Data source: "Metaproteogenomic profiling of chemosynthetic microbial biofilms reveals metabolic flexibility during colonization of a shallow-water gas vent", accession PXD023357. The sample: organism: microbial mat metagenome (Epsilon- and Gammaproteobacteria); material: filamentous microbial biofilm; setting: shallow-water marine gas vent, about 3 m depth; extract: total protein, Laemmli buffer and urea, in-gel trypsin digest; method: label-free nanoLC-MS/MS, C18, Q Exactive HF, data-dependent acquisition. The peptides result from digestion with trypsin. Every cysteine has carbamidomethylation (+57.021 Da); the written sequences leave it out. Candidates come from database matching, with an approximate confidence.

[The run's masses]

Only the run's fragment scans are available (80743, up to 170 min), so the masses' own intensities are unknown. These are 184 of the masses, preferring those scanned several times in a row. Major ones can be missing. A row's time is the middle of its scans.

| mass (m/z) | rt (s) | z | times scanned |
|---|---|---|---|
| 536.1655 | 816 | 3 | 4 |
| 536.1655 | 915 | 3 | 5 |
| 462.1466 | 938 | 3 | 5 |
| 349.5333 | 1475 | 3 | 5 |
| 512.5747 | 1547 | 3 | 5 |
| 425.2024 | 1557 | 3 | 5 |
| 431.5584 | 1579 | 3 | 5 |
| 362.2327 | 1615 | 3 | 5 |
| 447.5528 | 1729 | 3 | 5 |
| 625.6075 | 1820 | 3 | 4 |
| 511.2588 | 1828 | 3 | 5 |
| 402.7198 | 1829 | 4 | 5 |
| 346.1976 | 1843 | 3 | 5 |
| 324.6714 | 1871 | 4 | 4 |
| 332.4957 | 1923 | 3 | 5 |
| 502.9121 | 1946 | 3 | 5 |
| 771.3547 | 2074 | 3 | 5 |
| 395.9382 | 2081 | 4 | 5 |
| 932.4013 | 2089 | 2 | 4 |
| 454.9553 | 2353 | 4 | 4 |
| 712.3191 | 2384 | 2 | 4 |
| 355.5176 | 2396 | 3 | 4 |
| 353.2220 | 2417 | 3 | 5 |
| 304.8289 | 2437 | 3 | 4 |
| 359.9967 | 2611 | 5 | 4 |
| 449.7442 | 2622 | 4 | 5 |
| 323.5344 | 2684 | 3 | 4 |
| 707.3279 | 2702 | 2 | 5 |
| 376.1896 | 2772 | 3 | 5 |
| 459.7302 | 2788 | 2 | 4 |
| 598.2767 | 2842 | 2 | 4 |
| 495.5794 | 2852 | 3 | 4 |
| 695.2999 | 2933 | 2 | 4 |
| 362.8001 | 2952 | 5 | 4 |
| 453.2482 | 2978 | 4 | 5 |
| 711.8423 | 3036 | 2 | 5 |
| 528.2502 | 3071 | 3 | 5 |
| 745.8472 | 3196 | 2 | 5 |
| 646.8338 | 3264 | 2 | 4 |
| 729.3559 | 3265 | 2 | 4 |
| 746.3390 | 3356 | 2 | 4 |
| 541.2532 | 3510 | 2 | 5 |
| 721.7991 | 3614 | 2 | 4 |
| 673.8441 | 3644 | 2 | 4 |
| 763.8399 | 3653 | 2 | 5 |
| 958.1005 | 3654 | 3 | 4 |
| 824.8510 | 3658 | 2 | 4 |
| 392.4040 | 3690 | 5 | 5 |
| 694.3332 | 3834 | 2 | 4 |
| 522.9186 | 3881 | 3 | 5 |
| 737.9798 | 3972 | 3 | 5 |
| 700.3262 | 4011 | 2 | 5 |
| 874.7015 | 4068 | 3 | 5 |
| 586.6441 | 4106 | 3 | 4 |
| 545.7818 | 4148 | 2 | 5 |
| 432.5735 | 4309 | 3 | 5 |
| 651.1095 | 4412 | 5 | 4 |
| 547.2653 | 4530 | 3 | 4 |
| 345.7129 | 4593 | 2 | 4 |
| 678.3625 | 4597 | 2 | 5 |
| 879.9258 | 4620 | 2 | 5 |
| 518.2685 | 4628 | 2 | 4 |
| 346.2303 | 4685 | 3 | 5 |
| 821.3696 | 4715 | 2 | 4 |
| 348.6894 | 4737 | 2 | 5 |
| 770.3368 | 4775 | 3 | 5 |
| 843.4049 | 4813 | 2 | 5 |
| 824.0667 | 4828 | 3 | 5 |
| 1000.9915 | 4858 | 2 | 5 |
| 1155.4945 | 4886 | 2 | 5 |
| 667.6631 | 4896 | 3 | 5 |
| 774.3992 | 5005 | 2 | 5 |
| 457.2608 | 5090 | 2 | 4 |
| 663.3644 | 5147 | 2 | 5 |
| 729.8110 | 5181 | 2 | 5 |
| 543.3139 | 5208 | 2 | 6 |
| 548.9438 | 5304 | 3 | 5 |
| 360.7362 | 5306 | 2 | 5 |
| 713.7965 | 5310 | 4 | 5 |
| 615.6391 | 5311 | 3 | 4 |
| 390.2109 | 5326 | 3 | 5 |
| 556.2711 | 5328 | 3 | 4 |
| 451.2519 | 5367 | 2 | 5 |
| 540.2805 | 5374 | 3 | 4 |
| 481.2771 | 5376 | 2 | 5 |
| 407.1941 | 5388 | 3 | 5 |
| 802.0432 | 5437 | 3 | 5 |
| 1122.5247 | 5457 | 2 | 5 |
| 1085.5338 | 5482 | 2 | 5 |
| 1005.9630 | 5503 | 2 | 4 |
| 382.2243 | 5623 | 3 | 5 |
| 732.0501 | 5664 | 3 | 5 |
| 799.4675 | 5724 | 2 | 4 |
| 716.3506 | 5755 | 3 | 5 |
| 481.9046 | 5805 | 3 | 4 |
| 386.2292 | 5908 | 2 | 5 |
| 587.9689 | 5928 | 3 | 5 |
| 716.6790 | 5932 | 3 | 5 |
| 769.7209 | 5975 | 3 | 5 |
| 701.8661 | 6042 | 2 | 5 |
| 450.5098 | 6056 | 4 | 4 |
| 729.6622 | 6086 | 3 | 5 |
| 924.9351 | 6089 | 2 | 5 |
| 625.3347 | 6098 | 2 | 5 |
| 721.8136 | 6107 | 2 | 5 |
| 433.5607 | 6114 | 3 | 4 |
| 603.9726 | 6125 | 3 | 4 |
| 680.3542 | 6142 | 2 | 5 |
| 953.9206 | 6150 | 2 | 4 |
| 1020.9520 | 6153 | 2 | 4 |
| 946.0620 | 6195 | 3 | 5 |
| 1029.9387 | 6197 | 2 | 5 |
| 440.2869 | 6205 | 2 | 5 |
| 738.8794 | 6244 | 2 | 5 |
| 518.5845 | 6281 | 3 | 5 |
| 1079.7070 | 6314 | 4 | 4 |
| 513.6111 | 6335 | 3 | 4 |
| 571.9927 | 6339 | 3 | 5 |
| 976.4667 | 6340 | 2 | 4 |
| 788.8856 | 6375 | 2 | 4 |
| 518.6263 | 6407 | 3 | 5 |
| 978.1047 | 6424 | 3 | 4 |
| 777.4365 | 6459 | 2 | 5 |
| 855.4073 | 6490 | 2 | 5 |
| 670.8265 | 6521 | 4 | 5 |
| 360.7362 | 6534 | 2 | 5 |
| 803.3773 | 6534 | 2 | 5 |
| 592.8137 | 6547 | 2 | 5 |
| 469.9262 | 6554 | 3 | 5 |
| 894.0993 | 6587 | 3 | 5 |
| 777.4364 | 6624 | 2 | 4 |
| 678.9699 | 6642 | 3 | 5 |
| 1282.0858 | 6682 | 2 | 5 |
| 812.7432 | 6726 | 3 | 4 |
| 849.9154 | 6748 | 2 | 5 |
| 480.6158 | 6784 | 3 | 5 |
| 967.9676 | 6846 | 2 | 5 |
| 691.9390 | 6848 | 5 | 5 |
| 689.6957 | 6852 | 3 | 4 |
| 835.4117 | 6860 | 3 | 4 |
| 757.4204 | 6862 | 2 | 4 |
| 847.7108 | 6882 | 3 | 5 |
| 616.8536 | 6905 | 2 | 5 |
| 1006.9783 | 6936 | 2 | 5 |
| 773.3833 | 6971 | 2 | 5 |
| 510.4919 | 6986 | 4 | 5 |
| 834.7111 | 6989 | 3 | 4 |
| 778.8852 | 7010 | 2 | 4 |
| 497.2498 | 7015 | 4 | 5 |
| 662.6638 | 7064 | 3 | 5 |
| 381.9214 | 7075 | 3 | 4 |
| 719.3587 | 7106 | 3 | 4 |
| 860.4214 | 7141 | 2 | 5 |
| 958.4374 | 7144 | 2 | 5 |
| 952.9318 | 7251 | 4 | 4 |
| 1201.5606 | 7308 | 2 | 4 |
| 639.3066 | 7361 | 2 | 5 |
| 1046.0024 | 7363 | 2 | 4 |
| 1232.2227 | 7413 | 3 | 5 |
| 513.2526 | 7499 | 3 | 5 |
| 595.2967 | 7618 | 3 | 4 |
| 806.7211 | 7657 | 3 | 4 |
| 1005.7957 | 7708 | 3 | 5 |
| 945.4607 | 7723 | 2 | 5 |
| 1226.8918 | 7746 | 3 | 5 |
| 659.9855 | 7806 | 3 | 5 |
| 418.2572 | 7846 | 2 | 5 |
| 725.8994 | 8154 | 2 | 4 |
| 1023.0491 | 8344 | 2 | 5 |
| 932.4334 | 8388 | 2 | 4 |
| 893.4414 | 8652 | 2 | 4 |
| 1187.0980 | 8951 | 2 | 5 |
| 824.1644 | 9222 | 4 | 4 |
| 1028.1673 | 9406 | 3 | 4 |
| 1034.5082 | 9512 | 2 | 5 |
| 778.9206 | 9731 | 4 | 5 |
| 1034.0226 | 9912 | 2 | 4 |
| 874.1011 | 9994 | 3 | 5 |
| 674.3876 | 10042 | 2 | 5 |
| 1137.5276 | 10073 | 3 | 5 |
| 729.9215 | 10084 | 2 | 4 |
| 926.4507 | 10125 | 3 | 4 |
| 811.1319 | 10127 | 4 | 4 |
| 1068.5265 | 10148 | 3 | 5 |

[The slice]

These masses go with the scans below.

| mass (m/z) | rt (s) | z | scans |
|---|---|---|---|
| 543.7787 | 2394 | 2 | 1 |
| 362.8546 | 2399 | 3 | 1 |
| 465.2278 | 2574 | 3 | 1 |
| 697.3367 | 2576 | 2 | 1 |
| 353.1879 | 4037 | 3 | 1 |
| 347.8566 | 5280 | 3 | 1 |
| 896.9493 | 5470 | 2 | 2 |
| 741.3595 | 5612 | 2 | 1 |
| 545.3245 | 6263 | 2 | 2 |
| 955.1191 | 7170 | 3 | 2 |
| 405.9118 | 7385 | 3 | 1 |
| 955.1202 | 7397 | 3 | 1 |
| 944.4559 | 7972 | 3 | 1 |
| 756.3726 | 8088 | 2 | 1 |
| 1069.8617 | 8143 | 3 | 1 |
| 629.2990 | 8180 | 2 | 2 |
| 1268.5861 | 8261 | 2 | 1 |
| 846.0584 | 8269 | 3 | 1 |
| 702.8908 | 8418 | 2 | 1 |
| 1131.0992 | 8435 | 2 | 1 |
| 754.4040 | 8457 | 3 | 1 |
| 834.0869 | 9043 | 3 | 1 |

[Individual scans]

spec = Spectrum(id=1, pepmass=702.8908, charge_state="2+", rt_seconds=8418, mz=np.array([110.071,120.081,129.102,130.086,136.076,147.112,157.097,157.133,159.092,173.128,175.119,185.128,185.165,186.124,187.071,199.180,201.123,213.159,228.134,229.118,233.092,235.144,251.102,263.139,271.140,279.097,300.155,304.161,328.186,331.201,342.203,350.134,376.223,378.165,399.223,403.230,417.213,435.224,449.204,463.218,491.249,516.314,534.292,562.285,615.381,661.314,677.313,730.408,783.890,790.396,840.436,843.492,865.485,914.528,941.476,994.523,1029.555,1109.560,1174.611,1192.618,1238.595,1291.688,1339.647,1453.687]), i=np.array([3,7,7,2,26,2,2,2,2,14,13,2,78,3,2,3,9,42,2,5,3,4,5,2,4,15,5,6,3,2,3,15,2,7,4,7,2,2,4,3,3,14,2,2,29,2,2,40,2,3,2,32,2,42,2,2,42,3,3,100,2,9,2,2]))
Peak assignments: nothing assigned
Top hit: no peptide assigned

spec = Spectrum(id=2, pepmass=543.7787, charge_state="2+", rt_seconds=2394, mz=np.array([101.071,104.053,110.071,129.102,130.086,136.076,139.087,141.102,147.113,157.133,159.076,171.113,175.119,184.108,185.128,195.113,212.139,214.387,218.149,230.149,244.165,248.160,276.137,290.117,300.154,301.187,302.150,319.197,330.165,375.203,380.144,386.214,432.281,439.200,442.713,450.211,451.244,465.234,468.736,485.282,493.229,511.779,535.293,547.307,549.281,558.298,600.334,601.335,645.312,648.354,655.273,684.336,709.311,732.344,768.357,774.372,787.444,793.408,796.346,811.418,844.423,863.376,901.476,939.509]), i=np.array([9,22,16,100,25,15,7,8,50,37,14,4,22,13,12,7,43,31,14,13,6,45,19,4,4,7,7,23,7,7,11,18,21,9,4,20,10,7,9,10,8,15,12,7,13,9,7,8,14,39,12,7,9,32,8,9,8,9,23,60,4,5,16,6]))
Peak assignments: Imm-M 104.053; y1-H2O+ 129.102; y1-NH3+ 130.086; Imm-Y 136.076; y1+ 147.113; b2-CH4SO+ 212.139; y2-H2O+ 230.149; y2+ 248.160; b2+ 276.137; internal DIA 300.154; y3-H2O+ 301.187; y3+ 319.197; internal TDI 330.165; b3-CH4SO+ 375.203; internal YTD 380.144; y4+ 432.281; b3+ 439.200; internal YTDI 493.229; p-CH4SO++ 511.779; y5+ 547.307; y6+ 648.354; b5+ 655.273; b6+ 768.357; y7-H2O+ 793.408; y7+ 811.418; y8+ 939.509
Top hit: M[+15.9949]KYTDIATK
Confidence: 99%

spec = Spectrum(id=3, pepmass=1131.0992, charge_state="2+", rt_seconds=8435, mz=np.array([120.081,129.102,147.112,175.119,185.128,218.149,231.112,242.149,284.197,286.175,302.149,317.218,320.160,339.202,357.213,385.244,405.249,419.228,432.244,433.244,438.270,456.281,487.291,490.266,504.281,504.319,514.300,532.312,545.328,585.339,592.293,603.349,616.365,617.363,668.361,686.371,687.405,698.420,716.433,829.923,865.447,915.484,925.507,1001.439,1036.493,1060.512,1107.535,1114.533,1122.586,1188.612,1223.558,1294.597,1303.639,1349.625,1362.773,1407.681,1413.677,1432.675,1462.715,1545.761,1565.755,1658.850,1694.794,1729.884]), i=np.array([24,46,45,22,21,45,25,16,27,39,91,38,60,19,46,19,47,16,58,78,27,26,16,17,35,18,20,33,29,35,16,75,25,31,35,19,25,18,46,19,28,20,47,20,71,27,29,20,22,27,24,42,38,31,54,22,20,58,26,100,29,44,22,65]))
Peak assignments: Imm-F 120.081; y1-H2O+ 129.102; y1+ 147.112; internal AL 185.128; y2+ 218.149; b2-H2O+ 231.112; internal ALV 284.197; internal TAL 286.175; b3-H2O+ 302.149; y3+ 317.218; b3+ 320.160; internal TALV 385.244; a4+ 405.249; y4+ 432.244; b4+ 433.244; a5+ 504.319; b5-H2O+ 514.300; b5+ 532.312; y5+ 545.328; b6-H2O+ 585.339; b6+ 603.349; y6+ 616.365; y7+ 687.405; b7-H2O+ 698.420; b7+ 716.433; y15++ 829.923; y16++ 865.447; b17++ 915.484; y10+ 1060.512; p-NH3++ 1122.586; y11+ 1188.612; y12+ 1303.639; y13+ 1432.675; y14+ 1545.761; y15+ 1658.850; y16+ 1729.884
Top hit: FTALVAIIEDKDEEAAIDVAK
Confidence: 99%

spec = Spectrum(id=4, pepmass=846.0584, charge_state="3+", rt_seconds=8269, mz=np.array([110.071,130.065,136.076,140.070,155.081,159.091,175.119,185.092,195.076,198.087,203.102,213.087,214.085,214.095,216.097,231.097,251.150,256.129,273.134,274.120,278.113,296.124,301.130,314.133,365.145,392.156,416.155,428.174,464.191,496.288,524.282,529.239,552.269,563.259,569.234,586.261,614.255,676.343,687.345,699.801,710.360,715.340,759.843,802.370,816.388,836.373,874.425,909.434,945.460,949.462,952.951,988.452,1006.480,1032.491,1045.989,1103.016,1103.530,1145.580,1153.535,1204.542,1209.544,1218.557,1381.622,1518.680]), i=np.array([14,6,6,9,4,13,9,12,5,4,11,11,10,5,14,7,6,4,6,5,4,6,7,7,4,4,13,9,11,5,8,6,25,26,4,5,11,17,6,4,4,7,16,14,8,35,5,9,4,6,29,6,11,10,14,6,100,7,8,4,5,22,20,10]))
Peak assignments: Imm-H 110.071; Imm-Y 136.076; internal PG 155.081; Imm-W 159.091; y1+ 175.119; internal TN-H2O 198.087; a2+ 203.102; b2-H2O+ 213.087; internal TN 216.097; b2+ 231.097; internal LH 251.150; internal NW-CO 273.134; internal WS 274.120; internal NW 301.130; b3-H2O+ 314.133; internal HYD 416.155; b4-H2O+ 428.174; y3+ 464.191; internal LHYD 529.239; y9++ 552.269; y4+ 563.259; b5-H2O+ 614.255; y5+ 676.343; y12++ 759.843; y13++ 816.388; y6+ 836.373; y15++ 909.434; y7+ 949.462; y16++ 952.951; y8+ 1006.480; y17++ 1045.989; y18++ 1103.016; y9+ 1103.530; y19++ 1153.535; y10+ 1218.557; y11+ 1381.622; y12+ 1518.680
Top hit: ETTNWSSVLHYDPGLCIVCER
Confidence: 99%

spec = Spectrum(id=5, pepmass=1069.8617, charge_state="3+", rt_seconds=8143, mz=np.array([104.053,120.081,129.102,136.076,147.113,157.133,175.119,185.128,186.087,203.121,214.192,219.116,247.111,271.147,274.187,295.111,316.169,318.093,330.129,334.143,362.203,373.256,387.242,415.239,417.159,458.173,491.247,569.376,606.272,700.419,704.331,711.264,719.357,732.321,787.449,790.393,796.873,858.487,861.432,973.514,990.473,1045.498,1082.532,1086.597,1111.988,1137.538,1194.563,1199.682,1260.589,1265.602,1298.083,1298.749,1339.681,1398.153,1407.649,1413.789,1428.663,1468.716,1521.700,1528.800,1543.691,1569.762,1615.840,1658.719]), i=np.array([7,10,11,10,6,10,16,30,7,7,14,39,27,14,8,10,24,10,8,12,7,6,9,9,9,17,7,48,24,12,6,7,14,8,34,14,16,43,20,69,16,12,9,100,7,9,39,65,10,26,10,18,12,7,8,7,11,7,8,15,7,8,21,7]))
Peak assignments: Imm-M 104.053; Imm-F 120.081; a2+ 157.133; y1+ 175.119; b2+ 185.128; internal NA 186.087; y2+ 274.187; b3+ 316.169; internal DSD 318.093; y3+ 373.256; a4+ 387.242; b4+ 415.239; internal VDSD 417.159; y5+ 569.376; y6+ 700.419; a7+ 704.331; b7+ 732.321; y7+ 787.449; y8+ 858.487; y9+ 973.514; y10+ 1086.597; y11+ 1199.682; y12+ 1298.749; y13+ 1413.789
Top hit: LAMVDSDK[+27.9949]GTTNFNASNDVIIDASMPVVVR
Confidence: 30%
Runners-up: LAMVDSDKGTTNFNAS[+27.9949]NDVIIDASMPVVVR (prob. 20%); LAMVDSDKGT[+27.9949]TNFNASNDVIIDASMPVVVR (prob. 15%); LAMVDSDKGTT[+27.9949]NFNASNDVIIDASMPVVVR (prob. 15%)

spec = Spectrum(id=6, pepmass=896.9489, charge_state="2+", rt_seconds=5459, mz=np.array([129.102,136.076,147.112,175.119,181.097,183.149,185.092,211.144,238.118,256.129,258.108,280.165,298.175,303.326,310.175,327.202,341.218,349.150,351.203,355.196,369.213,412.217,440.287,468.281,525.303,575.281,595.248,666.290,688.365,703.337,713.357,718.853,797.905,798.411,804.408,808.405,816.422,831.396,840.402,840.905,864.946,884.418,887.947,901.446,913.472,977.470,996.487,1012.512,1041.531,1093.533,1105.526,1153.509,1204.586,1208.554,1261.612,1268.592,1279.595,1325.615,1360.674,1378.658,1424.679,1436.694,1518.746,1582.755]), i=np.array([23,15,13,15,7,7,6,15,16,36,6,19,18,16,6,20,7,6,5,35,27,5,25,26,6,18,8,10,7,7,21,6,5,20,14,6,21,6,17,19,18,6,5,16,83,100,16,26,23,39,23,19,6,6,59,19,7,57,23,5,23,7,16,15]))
Peak assignments: Imm-Y 136.076; a2+ 183.149; internal PS 185.092; b2+ 211.144; internal PSA-H2O 238.118; internal PSA 256.129; b3-H2O+ 280.165; b3+ 298.175; a4+ 341.218; internal GYQ 349.150; b4-H2O+ 351.203; internal PSAV 355.196; b4+ 369.213; internal PSAVG 412.217; a5+ 440.287; b5+ 468.281; b6+ 525.303; internal PSAVGY 575.281; y6+ 666.290; b7+ 688.365; b8-H2O+ 798.411; y16-CH4SO++ 808.405; b8+ 816.422; y16-H2O++ 831.396; y16++ 840.402; y16++ isotope 840.905; p-CH4SO++ 864.946; p-H2O++ 887.947; b9+ 913.472; y9+ 977.470; y10-CH4SO+ 1041.531; y10+ 1105.526; y11-CH4SO+ 1204.586; y12-CH4SO+ 1261.612; y11+ 1268.592; y12+ 1325.615; y13-CH4SO+ 1360.674; y13+ 1424.679; y15-CH4SO+ 1518.746; y15+ 1582.755
Top hit: IPSAVGYQPTLSREM[+15.9949]GA
Confidence: 98%

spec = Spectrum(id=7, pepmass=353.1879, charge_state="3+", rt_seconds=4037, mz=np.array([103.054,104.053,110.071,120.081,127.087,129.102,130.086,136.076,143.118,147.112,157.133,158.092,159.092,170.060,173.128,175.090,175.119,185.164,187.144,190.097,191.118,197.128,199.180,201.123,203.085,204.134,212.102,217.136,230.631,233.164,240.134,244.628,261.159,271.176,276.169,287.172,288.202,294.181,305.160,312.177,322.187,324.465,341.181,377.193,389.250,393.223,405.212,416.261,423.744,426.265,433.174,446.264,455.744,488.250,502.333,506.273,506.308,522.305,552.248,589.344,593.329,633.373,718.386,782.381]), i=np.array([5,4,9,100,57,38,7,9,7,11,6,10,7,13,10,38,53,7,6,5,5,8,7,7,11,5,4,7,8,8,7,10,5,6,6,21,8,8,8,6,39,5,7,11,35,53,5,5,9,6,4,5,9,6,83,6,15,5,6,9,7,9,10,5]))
Peak assignments: Imm-M 104.053; Imm-F 120.081; y1-NH3+ 158.092; y1+ 175.119; b2+ 276.169; y2-NH3+ 305.160; y2+ 322.187; y3+ 393.223; b3+ 405.212; y7-CH4SO++ 423.744; y7++ 455.744; b4-CH4SO+ 488.250; y4+ 506.308; b4+ 552.248; y5-CH4SO+ 589.344; y6-CH4SO+ 718.386; y6+ 782.381
Top hit: FKEM[+15.9949]IAFR
Confidence: 99%

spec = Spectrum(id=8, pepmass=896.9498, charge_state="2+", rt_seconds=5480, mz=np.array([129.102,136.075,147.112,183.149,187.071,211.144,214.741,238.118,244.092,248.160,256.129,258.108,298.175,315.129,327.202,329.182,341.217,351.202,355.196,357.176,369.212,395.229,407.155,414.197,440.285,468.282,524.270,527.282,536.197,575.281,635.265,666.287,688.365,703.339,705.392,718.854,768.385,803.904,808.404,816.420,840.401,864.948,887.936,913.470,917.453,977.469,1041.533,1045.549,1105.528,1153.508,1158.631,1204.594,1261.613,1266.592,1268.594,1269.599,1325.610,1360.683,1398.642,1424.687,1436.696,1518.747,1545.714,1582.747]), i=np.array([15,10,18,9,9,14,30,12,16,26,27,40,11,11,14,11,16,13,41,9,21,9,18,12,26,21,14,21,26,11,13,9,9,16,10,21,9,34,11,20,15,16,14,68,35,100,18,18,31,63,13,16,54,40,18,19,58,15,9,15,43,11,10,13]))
Same precursor as scan 6 and at about the same time. Shared peaks include that scan's y6+, y9+, y10+, y11+, y12+, y13+, y15+ and y16++.
Peak assignments: Imm-Y 136.075; a2+ 183.149; b2+ 211.144; internal PSA-H2O 238.118; internal PSA 256.129; b3+ 298.175; a4+ 341.217; b4-H2O+ 351.202; internal PSAV 355.196; b4+ 369.212; a5+ 440.285; b5+ 468.282; internal PSAVGY 575.281; y6+ 666.287; b7+ 688.365; y16-CH4SO++ 808.404; b8+ 816.420; y16++ 840.401; p-CH4SO++ 864.948; p-H2O++ 887.936; b9+ 913.470; y9+ 977.469; y10-CH4SO+ 1041.533; y10+ 1105.528; y11-CH4SO+ 1204.594; y12-CH4SO+ 1261.613; y11+ 1268.594; y11+ isotope 1269.599; y12+ 1325.610; y13-CH4SO+ 1360.683; y13+ 1424.687; y15-CH4SO+ 1518.747; y15+ 1582.747
Top hit: IPSAVGYQPTLSREM[+15.9949]GA
Confidence: 99%

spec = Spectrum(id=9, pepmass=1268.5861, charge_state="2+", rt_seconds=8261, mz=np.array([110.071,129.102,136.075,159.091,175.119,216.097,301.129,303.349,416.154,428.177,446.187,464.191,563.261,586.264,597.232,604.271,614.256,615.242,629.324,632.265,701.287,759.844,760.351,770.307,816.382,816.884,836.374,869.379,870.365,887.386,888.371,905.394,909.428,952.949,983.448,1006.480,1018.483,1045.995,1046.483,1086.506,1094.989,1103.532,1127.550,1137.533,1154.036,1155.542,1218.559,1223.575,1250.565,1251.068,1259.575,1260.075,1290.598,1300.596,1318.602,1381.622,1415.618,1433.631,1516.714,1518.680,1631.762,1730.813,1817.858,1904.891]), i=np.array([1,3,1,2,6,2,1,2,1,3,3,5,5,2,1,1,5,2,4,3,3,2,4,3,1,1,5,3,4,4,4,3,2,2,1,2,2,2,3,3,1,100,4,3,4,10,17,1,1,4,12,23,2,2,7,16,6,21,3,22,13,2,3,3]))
The same neutral mass as scan 4, at another charge and at about the same time. Shared peaks include scan 4's y10+, y11+, y12+, y12++, y13++, y15++, y16++ and y17++.
Peak assignments: Imm-H 110.071; Imm-Y 136.075; Imm-W 159.091; y1+ 175.119; internal TN 216.097; internal NW 301.129; internal HYD 416.154; b4-H2O+ 428.177; b4+ 446.187; y3+ 464.191; y4+ 563.261; a5+ 604.271; b5-H2O+ 614.256; b5-NH3+ 615.242; b5+ 632.265; b6-H2O+ 701.287; y12++ 759.844; y12++ isotope 760.351; y13++ 816.382; y13++ isotope 816.884; y6+ 836.374; b8-H2O+ 887.386; b8-NH3+ 888.371; b8+ 905.394; y15++ 909.428; y16++ 952.949; y8+ 1006.480; b9+ 1018.483; y17++ 1045.995; y9-NH3+ 1086.506; y9+ 1103.532; a10+ 1127.550; b10-H2O+ 1137.533; b10+ 1155.542; y10+ 1218.559; p-H2O++ 1259.575; p-NH3++ 1260.075; b11-H2O+ 1300.596; b11+ 1318.602; y11+ 1381.622; b12-H2O+ 1415.618; b12+ 1433.631; y12+ 1518.680; y13+ 1631.762; y15+ 1817.858; y16+ 1904.891
Top hit: ETTNWSSVLHYDPGLCIVCER
Confidence: 99%

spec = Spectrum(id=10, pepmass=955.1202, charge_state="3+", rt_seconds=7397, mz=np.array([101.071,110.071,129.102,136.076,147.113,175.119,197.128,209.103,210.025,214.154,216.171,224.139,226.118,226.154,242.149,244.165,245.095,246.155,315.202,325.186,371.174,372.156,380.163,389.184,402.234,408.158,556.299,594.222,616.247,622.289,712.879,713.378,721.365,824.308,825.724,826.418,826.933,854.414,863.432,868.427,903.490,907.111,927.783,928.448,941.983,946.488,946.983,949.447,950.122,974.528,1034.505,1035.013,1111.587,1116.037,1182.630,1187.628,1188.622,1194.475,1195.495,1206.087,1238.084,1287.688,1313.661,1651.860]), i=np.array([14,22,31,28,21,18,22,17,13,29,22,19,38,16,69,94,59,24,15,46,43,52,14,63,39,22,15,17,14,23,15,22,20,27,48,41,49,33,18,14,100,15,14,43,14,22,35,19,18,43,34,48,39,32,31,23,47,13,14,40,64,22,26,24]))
Peak assignments: a1+ 101.071; Imm-H 110.071; y1-H2O+ 129.102; Imm-Y 136.076; y1+ 147.113; internal AH 209.103; a2+ 214.154; b2-H2O+ 224.139; internal PQ 226.118; y2-H2O+ 226.154; b2+ 242.149; y2+ 244.165; internal M[+15.9949]P 245.095; y3+ 315.202; b3-CH4SO+ 325.186; b3-H2O+ 371.174; b3-NH3+ 372.156; b3+ 389.184; y4+ 402.234; internal PM[+15.9949]Y 408.158; y10++ 556.299; internal PM[+15.9949]YGE 594.222; b5-NH3+ 616.247; y22+++ 825.724; y8+ 903.490; p-NH3+++ 949.447; y9+ 974.528; y19++ 1034.505; y19++ isotope 1035.013; y10+ 1111.587; y20++ 1116.037; y11+ 1182.630; b10-H2O+ 1194.475; y22-CH4SO++ 1206.087; y22++ 1238.084; y12+ 1313.661; y15+ 1651.860
Top hit: QLM[+15.9949]PM[+15.9949]YGETEPQLMAHAPQYISAPK
Confidence: 99%

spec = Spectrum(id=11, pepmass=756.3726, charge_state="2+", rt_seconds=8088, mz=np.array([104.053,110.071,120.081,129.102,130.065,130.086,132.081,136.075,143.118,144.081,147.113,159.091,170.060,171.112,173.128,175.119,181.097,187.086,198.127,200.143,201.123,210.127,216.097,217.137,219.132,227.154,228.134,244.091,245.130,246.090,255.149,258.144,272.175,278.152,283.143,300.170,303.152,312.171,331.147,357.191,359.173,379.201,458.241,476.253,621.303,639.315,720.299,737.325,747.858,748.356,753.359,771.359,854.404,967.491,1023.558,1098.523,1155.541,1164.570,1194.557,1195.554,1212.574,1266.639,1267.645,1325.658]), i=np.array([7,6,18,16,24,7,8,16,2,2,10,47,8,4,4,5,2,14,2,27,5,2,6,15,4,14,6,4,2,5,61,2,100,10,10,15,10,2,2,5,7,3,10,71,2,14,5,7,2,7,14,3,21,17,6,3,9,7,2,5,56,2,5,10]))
Peak assignments: Imm-M 104.053; y1-H2O+ 129.102; y1-NH3+ 130.086; Imm-Y 136.075; internal LG-CO 143.118; y1+ 147.113; Imm-W 159.091; internal LG 171.112; internal TN 216.097; internal ML-CO 217.137; internal LGG 228.134; internal ML 245.130; internal GGM 246.090; a2+ 272.175; y2+ 278.152; b2+ 300.170; b3+ 357.191; internal LGGM 359.173; y3+ 379.201; y4-H2O+ 458.241; y4+ 476.253; y5-H2O+ 621.303; y5+ 639.315; p-NH3++ 747.858; y6+ 753.359; y7+ 854.404; y8+ 967.491; y9+ 1098.523; y10+ 1155.541; y11-H2O+ 1194.557; y11-NH3+ 1195.554; y11+ 1212.574; y12+ 1325.658
Top hit: WLGGMLTNYPTMK
Confidence: 99%

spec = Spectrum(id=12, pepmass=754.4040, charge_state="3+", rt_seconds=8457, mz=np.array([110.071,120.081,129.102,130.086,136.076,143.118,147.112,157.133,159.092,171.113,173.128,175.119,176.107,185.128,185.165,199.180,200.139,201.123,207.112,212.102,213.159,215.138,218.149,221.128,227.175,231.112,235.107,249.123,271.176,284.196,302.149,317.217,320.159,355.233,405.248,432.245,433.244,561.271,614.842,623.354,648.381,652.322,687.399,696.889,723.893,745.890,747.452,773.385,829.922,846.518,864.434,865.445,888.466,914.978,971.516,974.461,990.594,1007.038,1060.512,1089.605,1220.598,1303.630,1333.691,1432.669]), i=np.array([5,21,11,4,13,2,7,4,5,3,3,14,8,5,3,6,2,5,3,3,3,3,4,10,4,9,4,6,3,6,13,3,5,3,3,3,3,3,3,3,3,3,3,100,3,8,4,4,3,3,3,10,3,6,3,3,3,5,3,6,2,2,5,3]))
The same neutral mass as scan 3, at another charge and at about the same time. The peaks in common include that scan's y3+, y4+, y7+, y10+, y12+, y13+, y15++ and y16++.
Peak assignments: Imm-F 120.081; y1-H2O+ 129.102; y1-NH3+ 130.086; y1+ 147.112; y2-H2O+ 200.139; y2-NH3+ 201.123; y2+ 218.149; a2+ 221.128; b2-H2O+ 231.112; b2+ 249.123; internal ALV 284.196; b3-H2O+ 302.149; y3+ 317.217; b3+ 320.159; internal ALVA 355.233; a4+ 405.248; y4+ 432.245; b4+ 433.244; y12++ 652.322; y7+ 687.399; y14++ 773.385; y15++ 829.922; y16++ 865.445; y17++ 914.978; y18++ 971.516; y19++ 1007.038; y10+ 1060.512; y12+ 1303.630; y13+ 1432.669
Top hit: FTALVAIIEDKDEEAAIDVAK
Confidence: 99%

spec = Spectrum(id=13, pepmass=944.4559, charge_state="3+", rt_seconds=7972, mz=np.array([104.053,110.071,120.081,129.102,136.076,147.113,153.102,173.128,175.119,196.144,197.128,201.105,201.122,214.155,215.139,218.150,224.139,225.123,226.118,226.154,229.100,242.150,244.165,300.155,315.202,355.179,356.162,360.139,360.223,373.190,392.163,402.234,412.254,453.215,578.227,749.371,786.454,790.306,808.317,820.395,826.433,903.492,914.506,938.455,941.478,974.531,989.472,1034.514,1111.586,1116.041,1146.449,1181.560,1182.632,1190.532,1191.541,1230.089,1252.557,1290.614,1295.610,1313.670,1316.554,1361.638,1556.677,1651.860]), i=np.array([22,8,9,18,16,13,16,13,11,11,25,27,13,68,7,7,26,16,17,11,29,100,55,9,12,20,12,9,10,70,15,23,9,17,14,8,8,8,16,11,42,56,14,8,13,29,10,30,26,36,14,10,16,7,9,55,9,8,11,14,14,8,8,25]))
Against scan 10, this peptide measures about 31.99 Da lighter. Recurring here: scan 10's y8+, y9+, y10+, y11+, y12+, y15+, y19++ and y20++.
Peak assignments: Imm-M 104.053; Imm-H 110.071; y1-H2O+ 129.102; Imm-Y 136.076; y1+ 147.113; internal IS-CO 173.128; internal MP-CO 201.105; internal IS 201.122; a2+ 214.155; b2-H2O+ 224.139; b2-NH3+ 225.123; internal PQ 226.118; y2-H2O+ 226.154; internal MP 229.100; b2+ 242.150; y2+ 244.165; y3+ 315.202; b3-H2O+ 355.179; b3-NH3+ 356.162; internal MPM 360.139; b3+ 373.190; internal PMY 392.163; y4+ 402.234; b4-NH3+ 453.215; internal PMYGE 578.227; y22+++ 820.395; y15++ 826.433; y8+ 903.492; p-H2O+++ 938.455; y17++ 941.478; y9+ 974.531; y19++ 1034.514; y10+ 1111.586; y20++ 1116.041; y21++ 1181.560; y11+ 1182.632; y22++ 1230.089; y23++ 1295.610; y12+ 1313.670; y15+ 1651.860
Top hit: QLMPMYGETEPQLMAHAPQYISAPK
Confidence: 99%

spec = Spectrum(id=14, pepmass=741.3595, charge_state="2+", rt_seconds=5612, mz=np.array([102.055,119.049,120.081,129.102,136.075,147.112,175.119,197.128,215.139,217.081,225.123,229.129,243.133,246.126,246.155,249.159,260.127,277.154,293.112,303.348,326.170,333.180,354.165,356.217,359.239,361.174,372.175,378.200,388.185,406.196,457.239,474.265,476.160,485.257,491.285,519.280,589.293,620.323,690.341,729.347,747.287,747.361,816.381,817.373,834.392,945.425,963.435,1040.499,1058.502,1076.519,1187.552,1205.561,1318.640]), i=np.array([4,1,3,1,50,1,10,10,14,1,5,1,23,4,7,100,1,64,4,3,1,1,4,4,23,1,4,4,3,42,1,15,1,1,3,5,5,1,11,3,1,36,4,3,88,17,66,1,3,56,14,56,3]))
Peak assignments: Imm-E 102.055; Imm-Y 136.075; y1+ 175.119; internal LE-CO 215.139; internal ES 217.081; internal LE-H2O 225.123; y2-NH3+ 229.129; internal LE 243.133; y2+ 246.155; a2+ 249.159; b2+ 277.154; internal ELE-H2O 354.165; internal LEL 356.217; y3+ 359.239; internal ELE 372.175; a3+ 378.200; b3-H2O+ 388.185; b3+ 406.196; y4-NH3+ 457.239; y4+ 474.265; internal LELE 485.257; a4+ 491.285; b4+ 519.280; y5+ 589.293; y6+ 690.341; y7-H2O+ 729.347; y7+ 747.361; y8-H2O+ 816.381; y8-NH3+ 817.373; y8+ 834.392; y9-H2O+ 945.425; y9+ 963.435; y10-H2O+ 1058.502; y10+ 1076.519; y11-H2O+ 1187.552; y11+ 1205.561; y12+ 1318.640
Top hit: YLELESGTDN[+0.9840]IAR
Confidence: 99%

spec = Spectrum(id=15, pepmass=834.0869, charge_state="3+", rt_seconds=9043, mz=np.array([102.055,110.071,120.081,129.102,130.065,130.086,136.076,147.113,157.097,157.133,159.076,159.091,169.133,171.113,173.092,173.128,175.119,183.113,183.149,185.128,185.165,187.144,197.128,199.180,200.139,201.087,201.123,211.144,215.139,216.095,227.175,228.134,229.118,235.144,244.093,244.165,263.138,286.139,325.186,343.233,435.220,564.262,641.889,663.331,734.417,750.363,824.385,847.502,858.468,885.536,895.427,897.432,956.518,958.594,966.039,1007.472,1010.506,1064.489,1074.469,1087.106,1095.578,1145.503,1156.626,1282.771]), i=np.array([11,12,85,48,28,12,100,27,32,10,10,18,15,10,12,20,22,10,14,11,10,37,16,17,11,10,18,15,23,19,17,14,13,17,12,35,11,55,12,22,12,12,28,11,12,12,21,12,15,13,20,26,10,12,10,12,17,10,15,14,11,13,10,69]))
Peak assignments: Imm-E 102.055; Imm-F 120.081; y1-H2O+ 129.102; y1-NH3+ 130.086; Imm-Y 136.076; y1+ 147.113; Imm-W 159.091; a2+ 169.133; b2+ 197.128; internal EGG 244.093; internal VEG 286.139; y5+ 435.220; y6+ 564.262; y7+ 663.331; b9+ 858.468; y10+ 1074.469; y11+ 1145.503
Top hit: VPLIGFSGSPWTLATYM[+15.9949]VEGGSSK
Confidence: 90%

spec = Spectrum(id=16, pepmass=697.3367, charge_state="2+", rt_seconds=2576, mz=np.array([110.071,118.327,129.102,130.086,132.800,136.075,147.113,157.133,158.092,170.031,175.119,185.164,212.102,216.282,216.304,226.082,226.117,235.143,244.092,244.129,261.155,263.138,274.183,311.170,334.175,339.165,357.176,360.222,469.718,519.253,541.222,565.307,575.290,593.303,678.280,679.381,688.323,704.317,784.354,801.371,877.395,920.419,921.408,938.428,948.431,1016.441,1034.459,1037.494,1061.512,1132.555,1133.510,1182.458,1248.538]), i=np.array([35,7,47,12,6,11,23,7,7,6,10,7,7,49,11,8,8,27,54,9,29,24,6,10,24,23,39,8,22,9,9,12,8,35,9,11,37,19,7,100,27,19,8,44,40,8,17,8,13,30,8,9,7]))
Peak assignments: Imm-H 110.071; y1-H2O+ 129.102; y1-NH3+ 130.086; y1+ 147.113; internal PN 212.102; b2-H2O+ 226.082; b2+ 244.092; y2-NH3+ 244.129; y2+ 261.155; b3-H2O+ 339.165; b3+ 357.176; y3+ 360.222; y8++ 469.718; y9++ 519.253; internal PNDDV 541.222; a5+ 565.307; b5-H2O+ 575.290; b5+ 593.303; y6+ 704.317; y7+ 801.371; y8-H2O+ 920.419; y8-NH3+ 921.408; y8+ 938.428; b9-H2O+ 1016.441; b9+ 1034.459; y9+ 1037.494; b10+ 1133.510
Top hit: ENLVHPNDDVNK
Confidence: 99%

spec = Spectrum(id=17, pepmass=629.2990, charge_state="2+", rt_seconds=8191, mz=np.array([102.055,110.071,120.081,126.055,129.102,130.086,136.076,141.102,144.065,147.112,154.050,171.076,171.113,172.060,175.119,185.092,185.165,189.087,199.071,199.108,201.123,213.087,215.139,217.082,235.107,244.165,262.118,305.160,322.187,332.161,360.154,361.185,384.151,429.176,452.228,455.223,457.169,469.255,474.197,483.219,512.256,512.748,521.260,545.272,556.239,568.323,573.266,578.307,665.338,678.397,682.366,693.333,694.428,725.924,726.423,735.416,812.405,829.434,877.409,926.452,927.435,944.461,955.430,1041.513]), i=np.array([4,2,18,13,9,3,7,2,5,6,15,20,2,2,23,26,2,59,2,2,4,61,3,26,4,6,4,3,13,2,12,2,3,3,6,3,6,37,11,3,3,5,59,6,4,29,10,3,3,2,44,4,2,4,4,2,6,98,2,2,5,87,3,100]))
Peak assignments: Imm-E 102.055; Imm-F 120.081; y1+ 175.119; internal PD-CO 185.092; a2+ 189.087; b2-H2O+ 199.071; internal PD 213.087; b2+ 217.082; internal FN 262.118; y2-NH3+ 305.160; y2+ 322.187; internal PDF 360.154; internal FNV 361.185; y3-NH3+ 452.228; y3+ 469.255; internal PDFN 474.197; y8-H2O++ 512.256; y8-NH3++ 512.748; y8++ 521.260; y4+ 568.323; internal PDFNV 573.266; y5-NH3+ 665.338; y5+ 682.366; y6-NH3+ 812.405; y6+ 829.434; y7-H2O+ 926.452; y7-NH3+ 927.435; y7+ 944.461; y8+ 1041.513
Top hit: SEPDFNVFFR
Confidence: 99%

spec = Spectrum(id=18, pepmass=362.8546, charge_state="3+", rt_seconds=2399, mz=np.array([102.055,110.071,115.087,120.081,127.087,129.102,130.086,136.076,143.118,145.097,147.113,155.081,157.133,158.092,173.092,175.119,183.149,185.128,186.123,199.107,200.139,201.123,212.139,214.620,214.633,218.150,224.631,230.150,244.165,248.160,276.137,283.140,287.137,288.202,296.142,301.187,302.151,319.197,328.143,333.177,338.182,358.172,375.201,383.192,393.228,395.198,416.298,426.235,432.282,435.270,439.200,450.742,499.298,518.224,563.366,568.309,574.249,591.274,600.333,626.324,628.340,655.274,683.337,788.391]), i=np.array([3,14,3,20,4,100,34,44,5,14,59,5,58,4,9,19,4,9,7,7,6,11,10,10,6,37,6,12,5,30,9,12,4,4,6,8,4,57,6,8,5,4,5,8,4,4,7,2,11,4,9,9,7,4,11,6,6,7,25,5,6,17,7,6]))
Same neutral mass as scan 2, at another charge and at about the same time. The peaks in common include scan 2's b2+, b3+, b5+, y1+, y2+, y3+ and y4+.
Peak assignments: y1-H2O+ 129.102; y1-NH3+ 130.086; Imm-Y 136.076; y1+ 147.113; b2-CH4SO+ 212.139; y2-H2O+ 230.150; y2+ 248.160; b2+ 276.137; y3-H2O+ 301.187; y3+ 319.197; b5++ 328.143; b3-CH4SO+ 375.201; y4+ 432.282; b3+ 439.200; b5-CH4SO+ 591.274; b5+ 655.274
Top hit: M[+15.9949]KYTDIATK
Confidence: 99%

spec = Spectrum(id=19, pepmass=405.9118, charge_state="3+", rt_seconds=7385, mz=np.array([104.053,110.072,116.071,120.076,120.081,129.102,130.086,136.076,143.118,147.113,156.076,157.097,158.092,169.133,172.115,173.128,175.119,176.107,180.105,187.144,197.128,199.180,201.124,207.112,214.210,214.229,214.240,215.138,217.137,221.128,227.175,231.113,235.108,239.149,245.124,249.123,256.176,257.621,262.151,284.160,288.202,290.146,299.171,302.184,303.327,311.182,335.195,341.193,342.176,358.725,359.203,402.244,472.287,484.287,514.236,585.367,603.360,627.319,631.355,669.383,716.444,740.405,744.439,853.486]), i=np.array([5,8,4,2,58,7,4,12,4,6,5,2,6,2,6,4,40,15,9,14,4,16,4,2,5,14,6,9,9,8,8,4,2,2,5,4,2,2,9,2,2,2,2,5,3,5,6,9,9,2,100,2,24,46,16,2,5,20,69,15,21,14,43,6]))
Peak assignments: b2-NH3++ 120.081; y1-NH3+ 158.092; y1+ 175.119; y3++ 180.105; internal II-CO 199.180; internal II 227.175; b2-NH3+ 239.149; y2-NH3+ 245.124; b2+ 256.176; y2+ 262.151; y3-H2O+ 341.193; y3-NH3+ 342.176; y3+ 359.203; y4+ 472.287; b4+ 484.287; y5+ 585.367; a5+ 603.360; b5+ 631.355; a6+ 716.444; b6+ 744.439
Top hit: VRIDFIIPSR
Confidence: 99%

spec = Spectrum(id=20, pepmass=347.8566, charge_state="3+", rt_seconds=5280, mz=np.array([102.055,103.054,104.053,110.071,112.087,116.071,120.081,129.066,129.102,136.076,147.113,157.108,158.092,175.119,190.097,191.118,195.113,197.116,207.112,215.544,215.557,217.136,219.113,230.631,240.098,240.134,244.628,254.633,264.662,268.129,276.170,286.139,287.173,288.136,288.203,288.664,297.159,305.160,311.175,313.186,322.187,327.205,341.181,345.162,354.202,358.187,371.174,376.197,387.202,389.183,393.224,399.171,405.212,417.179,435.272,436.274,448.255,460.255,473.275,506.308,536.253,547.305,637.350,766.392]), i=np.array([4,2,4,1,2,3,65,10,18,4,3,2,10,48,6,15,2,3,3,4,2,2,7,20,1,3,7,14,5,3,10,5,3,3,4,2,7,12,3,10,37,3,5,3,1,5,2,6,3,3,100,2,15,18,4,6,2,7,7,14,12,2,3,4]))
Compared with scan 7, the neutral mass is about 15.99 Da lighter. The peaks in common include scan 7's b2+, b3+, y1+, y2+, y3+ and y4+. Shifted by that mass: that scan's b4+ to 536.253, y6+ to 766.392.
Peak assignments: Imm-E 102.055; Imm-M 104.053; Imm-R-NH3 112.087; Imm-F 120.081; y1-H2O+ 157.108; y1-NH3+ 158.092; y1+ 175.119; internal AF-CO 191.118; y3++ 197.116; internal AF 219.113; b2+ 276.170; y2-NH3+ 305.160; y2+ 322.187; internal KEM-H2O 371.174; y3-NH3+ 376.197; b3-H2O+ 387.202; internal KEM 389.183; y3+ 393.224; b3+ 405.212; y4+ 506.308; b4+ 536.253; y5+ 637.350; y6+ 766.392
Top hit: FKEMIAFR
Confidence: 99%

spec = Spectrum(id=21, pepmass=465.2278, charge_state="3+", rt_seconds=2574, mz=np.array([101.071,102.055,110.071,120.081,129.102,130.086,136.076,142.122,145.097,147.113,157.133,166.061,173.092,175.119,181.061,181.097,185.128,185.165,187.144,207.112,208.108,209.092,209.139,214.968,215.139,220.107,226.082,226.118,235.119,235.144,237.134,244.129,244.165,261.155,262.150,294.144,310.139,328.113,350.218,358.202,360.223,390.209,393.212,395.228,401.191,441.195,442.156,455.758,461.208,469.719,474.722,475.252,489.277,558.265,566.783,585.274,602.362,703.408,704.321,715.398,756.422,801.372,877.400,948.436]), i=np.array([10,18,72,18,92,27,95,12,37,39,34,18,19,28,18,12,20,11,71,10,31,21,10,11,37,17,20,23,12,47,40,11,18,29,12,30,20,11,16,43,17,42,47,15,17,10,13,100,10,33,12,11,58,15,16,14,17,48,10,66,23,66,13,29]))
The same neutral mass as scan 16, at another charge and at about the same time. Shared peaks include that scan's y1+, y2+, y3+, y6+, y7+ and y8++.
Peak assignments: a1+ 102.055; Imm-H 110.071; y1-H2O+ 129.102; y1-NH3+ 130.086; y1+ 147.113; b2-H2O+ 226.082; y2-NH3+ 244.129; y2+ 261.155; internal LVH 350.218; y3+ 360.223; y7++ 401.191; internal PNDD 442.156; y8-NH3++ 461.208; y8++ 469.719; y4+ 475.252; y6+ 704.321; y7+ 801.372
Top hit: ENLVHPNDDVNK
Confidence: 99%

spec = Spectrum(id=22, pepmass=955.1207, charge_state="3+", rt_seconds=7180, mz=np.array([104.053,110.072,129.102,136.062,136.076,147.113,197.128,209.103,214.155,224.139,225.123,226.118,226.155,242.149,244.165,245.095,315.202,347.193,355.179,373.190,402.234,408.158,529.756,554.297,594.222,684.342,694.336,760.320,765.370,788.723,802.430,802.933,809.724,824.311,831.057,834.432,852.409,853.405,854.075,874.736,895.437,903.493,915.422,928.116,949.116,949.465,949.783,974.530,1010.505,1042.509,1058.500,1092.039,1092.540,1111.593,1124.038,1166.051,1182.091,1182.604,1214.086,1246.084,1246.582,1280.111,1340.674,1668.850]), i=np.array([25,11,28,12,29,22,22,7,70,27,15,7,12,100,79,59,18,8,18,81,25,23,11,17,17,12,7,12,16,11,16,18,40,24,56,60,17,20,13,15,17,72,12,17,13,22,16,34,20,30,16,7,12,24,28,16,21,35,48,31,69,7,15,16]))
Same precursor as scan 10, but 4 min earlier. A modification may sit on another residue here, which would move the fragments between the two sites. The peaks in common include that scan's b2+, y1+, y2+, y3+, y4+, y8+, y9+ and y10+.
Peak assignments: Imm-M 104.053; Imm-H 110.072; y1-H2O+ 129.102; Imm-Y 136.076; y1+ 147.113; internal AH 209.103; a2+ 214.155; b2-H2O+ 224.139; b2-NH3+ 225.123; internal PQ 226.118; y2-H2O+ 226.155; b2+ 242.149; y2+ 244.165; internal PM[+15.9949] 245.095; y3+ 315.202; b3-H2O+ 355.179; b3+ 373.190; y4+ 402.234; internal PM[+15.9949]Y 408.158; internal PM[+15.9949]YGE 594.222; internal PQLM[+15.9949]AH 694.336; y15-CH4SO++ 802.430; y15-CH4SO++ isotope 802.933; y22+++ 831.057; y15++ 834.432; y23+++ 874.736; y8+ 903.493; p-H2O+++ 949.116; y9+ 974.530; y19-CH4SO++ 1010.505; y19++ 1042.509; y20-CH4SO++ 1092.039; y20-CH4SO++ isotope 1092.540; y10+ 1111.593; y20++ 1124.038; y22-CH4SO++ 1214.086; y22++ 1246.084; y22++ isotope 1246.582
Top hit: QLMPM[+15.9949]YGETEPQLM[+15.9949]AHAPQYISAPK
Confidence: 99%

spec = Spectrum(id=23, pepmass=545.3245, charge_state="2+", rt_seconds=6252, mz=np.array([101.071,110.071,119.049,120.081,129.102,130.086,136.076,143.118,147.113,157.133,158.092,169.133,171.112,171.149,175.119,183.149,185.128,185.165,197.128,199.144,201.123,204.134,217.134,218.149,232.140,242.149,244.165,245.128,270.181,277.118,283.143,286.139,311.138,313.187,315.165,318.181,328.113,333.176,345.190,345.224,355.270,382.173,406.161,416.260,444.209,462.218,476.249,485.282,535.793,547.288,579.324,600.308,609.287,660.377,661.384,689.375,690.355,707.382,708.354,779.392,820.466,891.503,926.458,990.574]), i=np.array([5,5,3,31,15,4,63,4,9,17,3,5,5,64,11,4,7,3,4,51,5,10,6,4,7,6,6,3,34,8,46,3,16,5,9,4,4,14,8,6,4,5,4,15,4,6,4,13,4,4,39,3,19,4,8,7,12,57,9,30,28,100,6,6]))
Peak assignments: Imm-Q 101.071; Imm-Y 136.076; internal VA-CO 143.118; internal AI-CO 157.133; y1-NH3+ 158.092; internal VA 171.112; a2+ 171.149; y1+ 175.119; internal AI 185.128; b2+ 199.144; y2+ 232.140; internal IQ 242.149; b3+ 270.181; internal AIQ 313.187; y3+ 345.224; y4+ 416.260; internal AIQY 476.249; y5+ 579.324; y6-NH3+ 690.355; y6+ 707.382; y7+ 820.466; y8+ 891.503; y9+ 990.574
Top hit: VVAIQYALGR
Confidence: 99%

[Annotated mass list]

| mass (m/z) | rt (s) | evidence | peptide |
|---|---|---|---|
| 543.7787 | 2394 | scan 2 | M[+15.9949]KYTDIATK |
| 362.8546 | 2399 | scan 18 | M[+15.9949]KYTDIATK |
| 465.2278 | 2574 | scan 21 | ENLVHPNDDVNK |
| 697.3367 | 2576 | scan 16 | ENLVHPNDDVNK |
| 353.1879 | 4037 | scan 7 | FKEM[+15.9949]IAFR |
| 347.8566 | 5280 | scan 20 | FKEMIAFR |
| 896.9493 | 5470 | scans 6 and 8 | IPSAVGYQPTLSREM[+15.9949]GA |
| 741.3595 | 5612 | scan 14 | YLELESGTDN[+0.9840]IAR |
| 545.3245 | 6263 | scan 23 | VVAIQYALGR |
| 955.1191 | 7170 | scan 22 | QLMPM[+15.9949]YGETEPQLM[+15.9949]AHAPQYISAPK |
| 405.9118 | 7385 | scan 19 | VRIDFIIPSR |
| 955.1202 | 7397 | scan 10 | QLM[+15.9949]PM[+15.9949]YGETEPQLMAHAPQYISAPK |
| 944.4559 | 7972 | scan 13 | QLMPMYGETEPQLMAHAPQYISAPK |
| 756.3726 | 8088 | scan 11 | WLGGMLTNYPTMK |
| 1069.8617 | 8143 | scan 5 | LAMVDSDK[+27.9949]GTTNFNASNDVIIDASMPVVVR (site uncertain) |
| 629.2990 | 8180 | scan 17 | SEPDFNVFFR |
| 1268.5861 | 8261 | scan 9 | ETTNWSSVLHYDPGLCIVCER |
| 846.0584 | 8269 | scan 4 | ETTNWSSVLHYDPGLCIVCER |
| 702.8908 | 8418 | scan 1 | unassigned |
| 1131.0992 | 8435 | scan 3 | FTALVAIIEDKDEEAAIDVAK |
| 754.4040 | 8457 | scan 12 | FTALVAIIEDKDEEAAIDVAK |
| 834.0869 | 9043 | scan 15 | VPLIGFSGSPWTLATYM[+15.9949]VEGGSSK |